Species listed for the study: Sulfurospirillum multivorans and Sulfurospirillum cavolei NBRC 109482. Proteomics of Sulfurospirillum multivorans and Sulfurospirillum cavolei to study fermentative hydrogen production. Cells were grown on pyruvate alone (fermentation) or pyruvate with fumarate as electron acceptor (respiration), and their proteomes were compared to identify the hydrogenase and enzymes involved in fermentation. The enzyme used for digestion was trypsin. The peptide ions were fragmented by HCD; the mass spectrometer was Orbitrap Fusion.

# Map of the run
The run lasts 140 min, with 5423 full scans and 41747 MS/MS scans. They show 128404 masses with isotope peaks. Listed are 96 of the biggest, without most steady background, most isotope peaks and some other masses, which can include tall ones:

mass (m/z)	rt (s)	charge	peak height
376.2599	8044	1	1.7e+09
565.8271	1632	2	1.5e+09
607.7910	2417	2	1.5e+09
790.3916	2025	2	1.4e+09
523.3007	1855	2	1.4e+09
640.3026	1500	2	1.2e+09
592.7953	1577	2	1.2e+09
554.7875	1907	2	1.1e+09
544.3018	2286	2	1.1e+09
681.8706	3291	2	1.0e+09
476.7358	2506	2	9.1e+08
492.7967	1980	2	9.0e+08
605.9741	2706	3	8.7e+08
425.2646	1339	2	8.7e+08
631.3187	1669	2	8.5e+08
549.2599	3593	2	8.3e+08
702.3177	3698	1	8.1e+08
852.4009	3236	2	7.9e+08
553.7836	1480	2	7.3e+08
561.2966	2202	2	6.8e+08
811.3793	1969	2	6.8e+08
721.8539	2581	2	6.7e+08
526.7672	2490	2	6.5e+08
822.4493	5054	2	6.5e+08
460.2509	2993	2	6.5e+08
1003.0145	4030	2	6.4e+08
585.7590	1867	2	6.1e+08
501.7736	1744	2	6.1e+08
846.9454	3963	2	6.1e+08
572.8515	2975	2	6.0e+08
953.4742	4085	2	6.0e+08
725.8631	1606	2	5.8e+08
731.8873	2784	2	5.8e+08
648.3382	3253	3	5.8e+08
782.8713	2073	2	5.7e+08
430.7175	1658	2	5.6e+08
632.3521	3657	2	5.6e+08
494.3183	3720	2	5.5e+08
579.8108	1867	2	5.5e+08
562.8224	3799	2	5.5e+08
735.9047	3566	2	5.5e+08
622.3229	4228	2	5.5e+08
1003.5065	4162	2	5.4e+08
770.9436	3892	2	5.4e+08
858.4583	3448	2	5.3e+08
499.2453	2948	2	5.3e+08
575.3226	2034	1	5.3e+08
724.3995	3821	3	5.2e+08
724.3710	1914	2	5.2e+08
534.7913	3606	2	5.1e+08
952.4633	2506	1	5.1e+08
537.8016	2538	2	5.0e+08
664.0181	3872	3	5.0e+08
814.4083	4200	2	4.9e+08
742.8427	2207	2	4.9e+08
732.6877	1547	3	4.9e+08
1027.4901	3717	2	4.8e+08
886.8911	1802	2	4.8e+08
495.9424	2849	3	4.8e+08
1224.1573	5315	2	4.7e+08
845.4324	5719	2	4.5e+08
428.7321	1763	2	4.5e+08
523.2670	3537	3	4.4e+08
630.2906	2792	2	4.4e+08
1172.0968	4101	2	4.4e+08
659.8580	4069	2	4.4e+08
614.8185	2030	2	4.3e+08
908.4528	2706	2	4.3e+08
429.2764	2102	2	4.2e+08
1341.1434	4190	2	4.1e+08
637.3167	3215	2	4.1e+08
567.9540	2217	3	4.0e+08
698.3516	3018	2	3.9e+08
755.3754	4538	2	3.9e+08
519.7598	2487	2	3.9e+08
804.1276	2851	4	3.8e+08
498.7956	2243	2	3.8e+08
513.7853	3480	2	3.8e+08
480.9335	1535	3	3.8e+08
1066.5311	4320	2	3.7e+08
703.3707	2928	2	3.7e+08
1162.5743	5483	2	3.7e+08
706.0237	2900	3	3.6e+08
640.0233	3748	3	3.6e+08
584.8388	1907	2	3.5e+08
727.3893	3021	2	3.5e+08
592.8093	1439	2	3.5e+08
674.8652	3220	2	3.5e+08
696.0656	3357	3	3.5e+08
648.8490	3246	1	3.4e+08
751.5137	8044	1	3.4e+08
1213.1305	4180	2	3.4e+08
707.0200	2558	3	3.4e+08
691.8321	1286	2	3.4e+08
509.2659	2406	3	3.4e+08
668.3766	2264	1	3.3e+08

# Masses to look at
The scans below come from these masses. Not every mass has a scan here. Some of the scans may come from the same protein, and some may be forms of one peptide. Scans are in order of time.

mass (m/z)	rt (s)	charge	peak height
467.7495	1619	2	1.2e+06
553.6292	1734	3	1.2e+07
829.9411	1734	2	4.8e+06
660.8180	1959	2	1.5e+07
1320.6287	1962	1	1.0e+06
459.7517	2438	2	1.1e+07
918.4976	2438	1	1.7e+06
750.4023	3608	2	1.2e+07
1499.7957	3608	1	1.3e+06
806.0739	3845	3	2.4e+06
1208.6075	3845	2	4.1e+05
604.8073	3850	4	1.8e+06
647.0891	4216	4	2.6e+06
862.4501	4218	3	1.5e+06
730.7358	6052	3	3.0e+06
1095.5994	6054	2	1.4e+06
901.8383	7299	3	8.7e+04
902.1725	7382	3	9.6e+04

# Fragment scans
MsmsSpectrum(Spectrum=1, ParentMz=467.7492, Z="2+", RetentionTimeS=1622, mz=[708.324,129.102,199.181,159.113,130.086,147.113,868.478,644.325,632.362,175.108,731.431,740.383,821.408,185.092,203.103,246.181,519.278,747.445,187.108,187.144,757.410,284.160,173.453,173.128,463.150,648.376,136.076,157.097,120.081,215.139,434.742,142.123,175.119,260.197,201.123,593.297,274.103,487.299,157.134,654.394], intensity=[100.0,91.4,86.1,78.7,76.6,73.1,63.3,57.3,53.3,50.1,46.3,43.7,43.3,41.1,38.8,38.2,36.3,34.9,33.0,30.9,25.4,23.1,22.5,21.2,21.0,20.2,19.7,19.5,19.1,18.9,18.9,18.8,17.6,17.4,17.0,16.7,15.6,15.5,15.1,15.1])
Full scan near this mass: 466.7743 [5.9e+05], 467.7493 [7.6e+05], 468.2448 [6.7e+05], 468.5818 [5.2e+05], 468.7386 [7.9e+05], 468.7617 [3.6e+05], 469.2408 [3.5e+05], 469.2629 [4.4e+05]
Peptide call: LLDM(ox)EAVK
Est. probability: 0.99
Protein: ATP-dependent hsl protease ATP-binding subunit HslU (hslU, A0AA86ANB9)
Fragment ions: {"129.102": "y1-18", "130.086": "y1-17", "147.113": "y1", "199.181": "a2", "246.181": "y2", "463.150": "int(DM(ox)EA)", "593.297": "y5", "644.325": "y6-64", "708.324": "y6", "757.410": "y7-64", "821.408": "y7"}

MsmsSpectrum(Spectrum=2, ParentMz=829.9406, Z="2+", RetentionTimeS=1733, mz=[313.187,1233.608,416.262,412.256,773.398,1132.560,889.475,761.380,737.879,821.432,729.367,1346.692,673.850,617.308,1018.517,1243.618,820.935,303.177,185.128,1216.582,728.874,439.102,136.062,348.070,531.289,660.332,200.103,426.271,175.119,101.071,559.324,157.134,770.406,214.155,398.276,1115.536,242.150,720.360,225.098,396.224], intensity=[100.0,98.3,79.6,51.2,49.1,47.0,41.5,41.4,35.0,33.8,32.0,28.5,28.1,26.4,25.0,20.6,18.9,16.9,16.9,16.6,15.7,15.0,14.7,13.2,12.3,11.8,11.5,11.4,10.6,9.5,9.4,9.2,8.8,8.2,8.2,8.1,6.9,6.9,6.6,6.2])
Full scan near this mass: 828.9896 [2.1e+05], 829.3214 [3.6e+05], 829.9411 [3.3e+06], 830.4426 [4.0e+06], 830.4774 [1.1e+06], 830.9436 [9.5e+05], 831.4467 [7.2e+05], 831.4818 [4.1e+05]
Peptide call: IAQITNEKTEDIGAR
Est. probability: 0.99
Protein: ATP-dependent hsl protease ATP-binding subunit HslU (hslU, A0AA86ANB9)
Fragment ions: {"101.071": "immonium Q", "157.134": "a2", "175.119": "y1", "185.128": "b2", "200.103": "int(AQ)", "214.155": "int(QI-28)", "242.150": "int(QI)", "303.177": "y3", "313.187": "b3", "398.276": "a4", "416.262": "y4", "426.271": "b4", "531.289": "y5", "617.308": "y11(2+)", "660.332": "y6", "673.850": "y12(2+)", "728.874": "y13-18(2+)", "729.367": "y13-17(2+)", "737.879": "y13(2+)", "761.380": "y7", "770.406": "b7", "773.398": "y14(2+)", "820.935": "p-18(2+)", "821.432": "p-17(2+)", "889.475": "y8", "1018.517": "y9", "1115.536": "y10-17", "1132.560": "y10", "1216.582": "y11-17", "1233.608": "y11", "1243.618": "b11", "1346.692": "y12"}

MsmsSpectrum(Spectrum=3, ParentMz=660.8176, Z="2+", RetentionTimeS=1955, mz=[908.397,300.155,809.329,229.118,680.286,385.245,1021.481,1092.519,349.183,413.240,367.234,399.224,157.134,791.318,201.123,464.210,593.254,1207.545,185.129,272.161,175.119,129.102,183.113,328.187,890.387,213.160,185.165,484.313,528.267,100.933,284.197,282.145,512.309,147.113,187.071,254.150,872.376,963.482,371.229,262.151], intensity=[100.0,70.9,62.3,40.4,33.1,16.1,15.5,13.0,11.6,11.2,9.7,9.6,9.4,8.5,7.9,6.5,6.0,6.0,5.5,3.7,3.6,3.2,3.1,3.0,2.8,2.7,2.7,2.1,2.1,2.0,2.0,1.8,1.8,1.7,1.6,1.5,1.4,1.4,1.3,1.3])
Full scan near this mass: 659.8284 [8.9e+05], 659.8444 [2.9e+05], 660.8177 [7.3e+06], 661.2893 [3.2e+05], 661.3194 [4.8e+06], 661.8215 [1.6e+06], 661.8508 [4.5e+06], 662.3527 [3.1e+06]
Peptide call: LDAIVESEDSSR
Est. probability: 0.99
Protein: ATP-dependent hsl protease ATP-binding subunit HslU (hslU, A0AA86ANB9)
Fragment ions: {"157.134": "int(AI-28)", "175.119": "y1", "185.129": "int(AI)", "185.165": "int(IV-28)", "187.071": "int(DA)", "201.123": "a2", "213.160": "int(IV)", "229.118": "b2", "262.151": "y2", "272.161": "a3", "282.145": "b3-18", "284.197": "int(AIV)", "300.155": "b3", "349.183": "y3", "385.245": "a4", "399.224": "int(DAIV)", "413.240": "b4", "464.210": "y4", "484.313": "a5", "512.309": "b5", "593.254": "y5", "680.286": "y6", "791.318": "y7-18", "809.329": "y7", "890.387": "y8-18", "908.397": "y8", "1021.481": "y9", "1092.519": "y10", "1207.545": "y11"}

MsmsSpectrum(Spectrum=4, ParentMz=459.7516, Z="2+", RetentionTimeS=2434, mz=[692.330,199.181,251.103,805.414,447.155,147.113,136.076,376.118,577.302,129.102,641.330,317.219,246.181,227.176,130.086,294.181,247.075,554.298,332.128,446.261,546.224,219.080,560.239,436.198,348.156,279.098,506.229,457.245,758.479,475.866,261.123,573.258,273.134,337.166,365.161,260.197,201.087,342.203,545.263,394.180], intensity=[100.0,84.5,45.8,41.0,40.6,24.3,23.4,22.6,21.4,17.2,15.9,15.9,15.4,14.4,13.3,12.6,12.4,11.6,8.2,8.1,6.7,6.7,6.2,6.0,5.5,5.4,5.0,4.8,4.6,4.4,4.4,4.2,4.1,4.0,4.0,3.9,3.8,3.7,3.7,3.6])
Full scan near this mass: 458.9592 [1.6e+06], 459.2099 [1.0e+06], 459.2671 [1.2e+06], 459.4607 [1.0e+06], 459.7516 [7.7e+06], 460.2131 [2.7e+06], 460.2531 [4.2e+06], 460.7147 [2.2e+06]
Against scan 1, the neutral mass is about 16.00 Da lighter. The peaks in common include that scan's y1 and y2. Moved by the same mass: that scan's y5 to 577.302, y6 to 692.330, y7 to 805.414.
Peptide call: LLDMEAVK
Est. probability: 0.99
Protein: ATP-dependent hsl protease ATP-binding subunit HslU (hslU, A0AA86ANB9)
Fragment ions: {"129.102": "y1-18", "130.086": "y1-17", "147.113": "y1", "199.181": "a2", "201.087": "int(EA)", "219.080": "int(DM-28)", "227.176": "b2", "246.181": "y2", "247.075": "int(DM)", "317.219": "y3", "332.128": "int(MEA)", "342.203": "b3", "376.118": "int(DME)", "446.261": "y4", "447.155": "int(DMEA)", "577.302": "y5", "692.330": "y6", "805.414": "y7"}

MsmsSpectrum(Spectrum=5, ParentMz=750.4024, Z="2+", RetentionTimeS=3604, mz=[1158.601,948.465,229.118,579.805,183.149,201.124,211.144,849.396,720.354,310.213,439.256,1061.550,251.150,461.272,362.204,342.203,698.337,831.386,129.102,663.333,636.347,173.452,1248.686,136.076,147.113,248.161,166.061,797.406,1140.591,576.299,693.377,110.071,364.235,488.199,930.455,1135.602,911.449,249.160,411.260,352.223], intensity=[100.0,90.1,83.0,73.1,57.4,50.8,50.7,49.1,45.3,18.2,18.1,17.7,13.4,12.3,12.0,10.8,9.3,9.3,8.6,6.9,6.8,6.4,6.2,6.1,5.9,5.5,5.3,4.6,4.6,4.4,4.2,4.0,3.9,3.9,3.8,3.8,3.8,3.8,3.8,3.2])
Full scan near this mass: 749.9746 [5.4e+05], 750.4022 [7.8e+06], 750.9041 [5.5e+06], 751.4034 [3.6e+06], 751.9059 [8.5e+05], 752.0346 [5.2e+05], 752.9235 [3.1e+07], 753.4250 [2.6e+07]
Peptide call: DLLPIVEGSDVNTK
Est. probability: 0.99
Protein: ATP-dependent hsl protease ATP-binding subunit HslU (hslU, A0AA86ANB9)
Fragment ions: {"129.102": "y1-18", "147.113": "y1", "183.149": "int(LP-28)", "201.124": "a2", "211.144": "int(LP)", "229.118": "b2", "248.161": "y2", "310.213": "int(PIV)", "342.203": "b3", "362.204": "y3", "411.260": "a4", "439.256": "b4", "461.272": "y4", "576.299": "y5", "579.805": "y11(2+)", "636.347": "y12(2+)", "663.333": "y6", "720.354": "y7", "831.386": "y8-18", "849.396": "y8", "930.455": "y9-18", "948.465": "y9", "1061.550": "y10", "1140.591": "y11-18", "1158.601": "y11"}

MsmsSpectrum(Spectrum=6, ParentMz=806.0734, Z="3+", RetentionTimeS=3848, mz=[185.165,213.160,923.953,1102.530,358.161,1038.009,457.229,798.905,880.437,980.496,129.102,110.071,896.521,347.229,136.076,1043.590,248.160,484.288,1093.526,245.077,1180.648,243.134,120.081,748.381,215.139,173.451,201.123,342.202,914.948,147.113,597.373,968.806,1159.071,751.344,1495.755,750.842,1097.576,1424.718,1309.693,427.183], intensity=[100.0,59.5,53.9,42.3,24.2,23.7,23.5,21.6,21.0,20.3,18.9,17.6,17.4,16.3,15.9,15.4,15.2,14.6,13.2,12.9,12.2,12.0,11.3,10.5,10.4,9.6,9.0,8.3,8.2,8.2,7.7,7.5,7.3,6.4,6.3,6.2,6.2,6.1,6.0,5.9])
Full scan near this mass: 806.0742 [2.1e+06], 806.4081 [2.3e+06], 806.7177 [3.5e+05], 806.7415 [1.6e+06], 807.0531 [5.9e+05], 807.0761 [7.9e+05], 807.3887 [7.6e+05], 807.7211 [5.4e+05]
Peptide call: VLEDISYTADEHFGEILHVTK
Est. probability: 0.99
Protein: ATP-dependent hsl protease ATP-binding subunit HslU (hslU, A0AA86ANB9)
Fragment ions: {"110.071": "immonium H", "120.081": "immonium F", "129.102": "y1-18", "136.076": "immonium Y", "147.113": "y1", "185.165": "a2", "201.123": "int(IS)", "213.160": "b2", "215.139": "int(LE-28)", "243.134": "int(LE)", "245.077": "int(ED)", "248.160": "y2", "342.202": "b3", "347.229": "y3", "358.161": "int(LED)", "457.229": "b4", "484.288": "y4", "597.373": "y5", "748.381": "y13(2+)", "798.905": "y14(2+)", "880.437": "y15(2+)", "896.521": "y8", "914.948": "y16-18(2+)", "923.953": "y16(2+)", "980.496": "y17(2+)", "1038.009": "y18(2+)", "1043.590": "y9", "1093.526": "y19-18(2+)", "1102.530": "y19(2+)", "1159.071": "y20(2+)", "1180.648": "y10", "1309.693": "y11", "1424.718": "y12", "1495.755": "y13"}

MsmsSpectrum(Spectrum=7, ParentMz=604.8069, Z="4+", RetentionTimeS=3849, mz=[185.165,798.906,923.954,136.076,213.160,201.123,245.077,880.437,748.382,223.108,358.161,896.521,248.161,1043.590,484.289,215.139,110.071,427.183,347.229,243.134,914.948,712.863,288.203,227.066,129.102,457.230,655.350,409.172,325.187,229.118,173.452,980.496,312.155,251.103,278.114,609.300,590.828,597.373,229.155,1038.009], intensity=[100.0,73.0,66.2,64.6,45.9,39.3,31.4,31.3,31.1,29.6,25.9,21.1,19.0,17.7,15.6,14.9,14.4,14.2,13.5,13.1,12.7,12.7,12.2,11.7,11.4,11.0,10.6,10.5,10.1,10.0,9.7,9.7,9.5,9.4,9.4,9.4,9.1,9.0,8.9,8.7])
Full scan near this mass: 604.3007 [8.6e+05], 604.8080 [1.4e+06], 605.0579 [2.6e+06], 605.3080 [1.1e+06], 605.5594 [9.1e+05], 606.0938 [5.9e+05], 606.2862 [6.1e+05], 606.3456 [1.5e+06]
Same neutral mass as scan 6, at another charge and at about the same time. The peaks in common include that scan's y8, y9, y13(2+), y14(2+), y15(2+), y16(2+), y17(2+) and y18(2+).
Peptide call: VLEDISYTADEHFGEILHVTK
Est. probability: 0.99
Protein: ATP-dependent hsl protease ATP-binding subunit HslU (hslU, A0AA86ANB9)
Fragment ions: {"110.071": "immonium H", "129.102": "y1-18", "136.076": "immonium Y", "185.165": "a2", "201.123": "int(IS)", "213.160": "b2", "215.139": "int(LE-28)", "223.108": "int(SY-28)", "227.066": "int(ED-18)", "229.118": "int(DI)", "243.134": "int(LE)", "245.077": "int(ED)", "248.161": "y2", "251.103": "int(SY)", "347.229": "y3", "358.161": "int(LED)", "457.230": "b4", "484.289": "y4", "590.828": "y10(2+)", "597.373": "y5", "655.350": "y11(2+)", "712.863": "y12(2+)", "748.382": "y13(2+)", "798.906": "y14(2+)", "880.437": "y15(2+)", "896.521": "y8", "914.948": "y16-18(2+)", "923.954": "y16(2+)", "980.496": "y17(2+)", "1038.009": "y18(2+)", "1043.590": "y9"}

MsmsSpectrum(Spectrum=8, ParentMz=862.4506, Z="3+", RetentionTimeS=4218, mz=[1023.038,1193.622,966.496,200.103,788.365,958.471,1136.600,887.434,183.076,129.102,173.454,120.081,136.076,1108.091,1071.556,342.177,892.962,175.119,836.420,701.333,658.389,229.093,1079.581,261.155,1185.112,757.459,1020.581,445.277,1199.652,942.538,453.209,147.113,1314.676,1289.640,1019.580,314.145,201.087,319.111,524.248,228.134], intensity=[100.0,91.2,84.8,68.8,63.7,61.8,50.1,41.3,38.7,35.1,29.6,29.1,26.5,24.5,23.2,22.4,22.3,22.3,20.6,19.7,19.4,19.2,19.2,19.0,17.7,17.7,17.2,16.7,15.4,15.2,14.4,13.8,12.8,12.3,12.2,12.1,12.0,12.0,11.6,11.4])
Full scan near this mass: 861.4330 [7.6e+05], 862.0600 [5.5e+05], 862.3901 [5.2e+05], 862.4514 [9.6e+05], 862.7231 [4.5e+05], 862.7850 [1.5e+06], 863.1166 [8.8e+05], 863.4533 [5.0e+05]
Peptide call: AQNGGIIFIDEIDKIAVSSSQSHR
Est. probability: 0.99
Protein: ATP-dependent hsl protease ATP-binding subunit HslU (hslU, A0AA86ANB9)
Fragment ions: {"120.081": "immonium F", "175.119": "y1", "183.076": "b2-17", "200.103": "b2", "228.134": "int(GGI)", "229.093": "int(NGG)", "314.145": "b3", "342.177": "int(NGGI)", "524.248": "b6-17", "701.333": "y6", "788.365": "y7", "836.420": "y15(2+)", "887.434": "y8", "892.962": "y16(2+)", "958.471": "y9", "966.496": "y17(2+)", "1023.038": "y18(2+)", "1071.556": "y10", "1079.581": "y19(2+)", "1108.091": "y20(2+)", "1136.600": "y21(2+)", "1185.112": "y22-17(2+)", "1193.622": "y22(2+)", "1199.652": "y11", "1314.676": "y12"}

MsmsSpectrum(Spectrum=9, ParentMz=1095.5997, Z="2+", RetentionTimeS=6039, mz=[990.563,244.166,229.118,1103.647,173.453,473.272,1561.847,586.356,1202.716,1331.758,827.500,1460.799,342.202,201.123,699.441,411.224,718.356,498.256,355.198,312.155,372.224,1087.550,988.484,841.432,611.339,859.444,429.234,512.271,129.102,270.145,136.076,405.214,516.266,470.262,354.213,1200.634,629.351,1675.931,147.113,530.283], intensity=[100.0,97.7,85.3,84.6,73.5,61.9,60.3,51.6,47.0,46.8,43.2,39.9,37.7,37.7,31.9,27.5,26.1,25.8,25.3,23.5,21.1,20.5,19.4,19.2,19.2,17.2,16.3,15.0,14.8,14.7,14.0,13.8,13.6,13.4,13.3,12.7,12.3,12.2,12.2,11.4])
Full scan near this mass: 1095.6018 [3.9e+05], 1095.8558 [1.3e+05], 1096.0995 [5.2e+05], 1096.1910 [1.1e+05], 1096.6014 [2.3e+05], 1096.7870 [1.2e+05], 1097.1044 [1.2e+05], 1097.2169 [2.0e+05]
Peptide call: VELSSLTEEVLYQILTQPK
Est. probability: 0.99
Protein: ATP-dependent hsl protease ATP-binding subunit HslU (hslU, A0AA86ANB9)
Fragment ions: {"129.102": "y1-18", "136.076": "immonium Y", "147.113": "y1", "201.123": "a2", "229.118": "b2", "244.166": "y2", "342.202": "b3", "354.213": "y3-18", "355.198": "y3-17", "372.224": "y3", "405.214": "int(LYQ)", "411.224": "b4-18", "429.234": "b4", "473.272": "y4", "498.256": "b5-18", "516.266": "b5", "586.356": "y5", "611.339": "b6-18", "629.351": "b6", "699.441": "y6", "827.500": "y7", "841.432": "b8-18", "859.444": "b8", "988.484": "b9", "990.563": "y8", "1087.550": "b10", "1103.647": "y9", "1200.634": "b11", "1202.716": "y10", "1331.758": "y11", "1460.799": "y12", "1561.847": "y13"}

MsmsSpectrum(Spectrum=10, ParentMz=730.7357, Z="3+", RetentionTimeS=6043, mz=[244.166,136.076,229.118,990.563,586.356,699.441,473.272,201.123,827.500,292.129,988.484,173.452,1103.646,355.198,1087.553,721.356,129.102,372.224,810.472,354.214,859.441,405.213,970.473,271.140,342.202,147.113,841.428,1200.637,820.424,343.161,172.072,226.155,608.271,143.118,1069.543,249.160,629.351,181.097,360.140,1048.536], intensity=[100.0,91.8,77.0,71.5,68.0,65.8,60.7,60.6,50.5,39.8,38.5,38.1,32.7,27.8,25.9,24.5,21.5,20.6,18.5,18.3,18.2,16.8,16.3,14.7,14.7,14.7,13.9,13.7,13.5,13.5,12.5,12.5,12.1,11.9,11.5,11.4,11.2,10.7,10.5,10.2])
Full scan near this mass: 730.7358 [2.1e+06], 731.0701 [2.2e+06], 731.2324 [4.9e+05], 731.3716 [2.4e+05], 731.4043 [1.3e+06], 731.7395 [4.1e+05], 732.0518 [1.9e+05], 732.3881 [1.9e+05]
The same neutral mass as scan 9, in a different charge state and at about the same time. Shared peaks include that scan's y2, y3, y4, y5, y6, y7, y8 and y9.
Peptide call: VELSSLTEEVLYQILTQPK
Est. probability: 0.99
Protein: ATP-dependent hsl protease ATP-binding subunit HslU (hslU, A0AA86ANB9)
Fragment ions: {"129.102": "y1-18", "136.076": "immonium Y", "147.113": "y1", "201.123": "a2", "226.155": "y2-18", "229.118": "b2", "244.166": "y2", "292.129": "int(YQ)", "342.202": "b3", "354.214": "y3-18", "355.198": "y3-17", "360.140": "int(TEE)", "372.224": "y3", "405.213": "int(LYQ)", "473.272": "y4", "586.356": "y5", "629.351": "b6", "699.441": "y6", "810.472": "y7-17", "827.500": "y7", "841.428": "b8-18", "859.441": "b8", "970.473": "b9-18", "988.484": "b9", "990.563": "y8", "1069.543": "b10-18", "1087.553": "b10", "1103.646": "y9", "1200.637": "b11"}

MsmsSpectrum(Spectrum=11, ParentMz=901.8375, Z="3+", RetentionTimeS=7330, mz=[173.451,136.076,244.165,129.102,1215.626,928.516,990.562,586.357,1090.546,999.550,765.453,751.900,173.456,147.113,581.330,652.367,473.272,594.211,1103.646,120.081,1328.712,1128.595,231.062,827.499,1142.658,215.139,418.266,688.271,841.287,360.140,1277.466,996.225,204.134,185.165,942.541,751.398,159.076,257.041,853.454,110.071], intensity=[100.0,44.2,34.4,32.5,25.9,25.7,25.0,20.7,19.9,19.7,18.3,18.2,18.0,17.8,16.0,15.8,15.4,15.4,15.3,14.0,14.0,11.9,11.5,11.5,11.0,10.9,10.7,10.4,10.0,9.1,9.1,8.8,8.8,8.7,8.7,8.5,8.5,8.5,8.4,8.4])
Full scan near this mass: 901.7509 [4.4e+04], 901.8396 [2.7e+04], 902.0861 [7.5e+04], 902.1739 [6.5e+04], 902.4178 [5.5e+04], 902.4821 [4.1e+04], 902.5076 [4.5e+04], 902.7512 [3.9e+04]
Relative to scan 10, this peptide measures about 513.31 Da heavier. The peaks in common include scan 10's y1, y2, y4, y5, y7, y8 and y9. Moved by the same mass: that scan's b6 to 1142.658 (b10 here).
Peptide call: FPLRVELSSLTEEVLYQILTQPK
Est. probability: 0.90
Protein: ATP-dependent hsl protease ATP-binding subunit HslU (hslU, A0AA86ANB9)
Fragment ions: {"120.081": "immonium F", "129.102": "y1-18", "136.076": "immonium Y", "147.113": "y1", "244.165": "y2", "360.140": "int(TEE)", "473.272": "y4", "586.357": "y5", "751.398": "b13(2+)", "827.499": "y7", "942.541": "b8", "990.562": "y8", "1103.646": "y9", "1142.658": "b10"}

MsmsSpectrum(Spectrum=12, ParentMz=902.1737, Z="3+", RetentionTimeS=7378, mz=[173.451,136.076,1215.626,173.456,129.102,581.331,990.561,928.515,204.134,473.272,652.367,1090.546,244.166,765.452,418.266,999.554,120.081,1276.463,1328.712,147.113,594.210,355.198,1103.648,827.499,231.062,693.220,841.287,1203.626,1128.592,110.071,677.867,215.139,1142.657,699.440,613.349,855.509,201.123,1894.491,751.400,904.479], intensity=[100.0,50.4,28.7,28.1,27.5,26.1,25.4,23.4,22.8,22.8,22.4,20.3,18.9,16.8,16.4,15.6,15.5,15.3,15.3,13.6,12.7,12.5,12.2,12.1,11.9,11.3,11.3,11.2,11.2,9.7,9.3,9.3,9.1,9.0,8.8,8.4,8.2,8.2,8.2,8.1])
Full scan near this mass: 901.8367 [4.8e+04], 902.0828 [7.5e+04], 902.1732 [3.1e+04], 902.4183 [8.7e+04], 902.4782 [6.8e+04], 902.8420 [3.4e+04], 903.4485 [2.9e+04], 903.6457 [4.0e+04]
Peptide call: FPLRVELSSLTEEVLYQILTQPK with an M+1 precursor
Est. probability: 0.90
Protein: ATP-dependent hsl protease ATP-binding subunit HslU (hslU, A0AA86ANB9)
Fragment ions: {"120.081": "immonium F", "129.102": "y1-18", "136.076": "immonium Y", "147.113": "y1", "244.166": "y2", "355.198": "y3-17", "473.272": "y4", "613.349": "b11-18(2+)", "677.867": "b12-18(2+)", "699.440": "y6", "751.400": "b13(2+)", "827.499": "y7", "855.509": "b7", "990.561": "y8", "1103.648": "y9", "1142.657": "b10"}

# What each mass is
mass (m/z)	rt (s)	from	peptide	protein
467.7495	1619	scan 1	LLDM(ox)EAVK	hslU
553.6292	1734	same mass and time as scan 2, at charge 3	IAQITNEKTEDIGAR	hslU
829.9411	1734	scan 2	IAQITNEKTEDIGAR	hslU
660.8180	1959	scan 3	LDAIVESEDSSR	hslU
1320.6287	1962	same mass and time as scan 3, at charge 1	LDAIVESEDSSR	hslU
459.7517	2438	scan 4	LLDMEAVK	hslU
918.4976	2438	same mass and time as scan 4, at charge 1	LLDMEAVK	hslU
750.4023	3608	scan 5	DLLPIVEGSDVNTK	hslU
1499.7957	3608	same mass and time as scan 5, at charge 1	DLLPIVEGSDVNTK	hslU
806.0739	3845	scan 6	VLEDISYTADEHFGEILHVTK	hslU
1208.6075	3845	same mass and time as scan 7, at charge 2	VLEDISYTADEHFGEILHVTK	hslU
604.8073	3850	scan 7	VLEDISYTADEHFGEILHVTK	hslU
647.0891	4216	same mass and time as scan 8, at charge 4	AQNGGIIFIDEIDKIAVSSSQSHR	hslU
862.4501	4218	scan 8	AQNGGIIFIDEIDKIAVSSSQSHR	hslU
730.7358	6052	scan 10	VELSSLTEEVLYQILTQPK	hslU
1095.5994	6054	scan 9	VELSSLTEEVLYQILTQPK	hslU
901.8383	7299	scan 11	FPLRVELSSLTEEVLYQILTQPK	hslU
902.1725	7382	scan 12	FPLRVELSSLTEEVLYQILTQPK with an M+1 precursor	hslU

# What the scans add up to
- Scans 1, 2, 3, 4, 5, 6, 7, 8, 9, 10, 11 and 12: 8 peptides of ATP-dependent hsl protease ATP-binding subunit HslU (hslU, A0AA86ANB9). These scans cover residues 230-237, 244-267, 278-291, 324-346, 377-391, 400-420 and 427-438 of its 441 residues.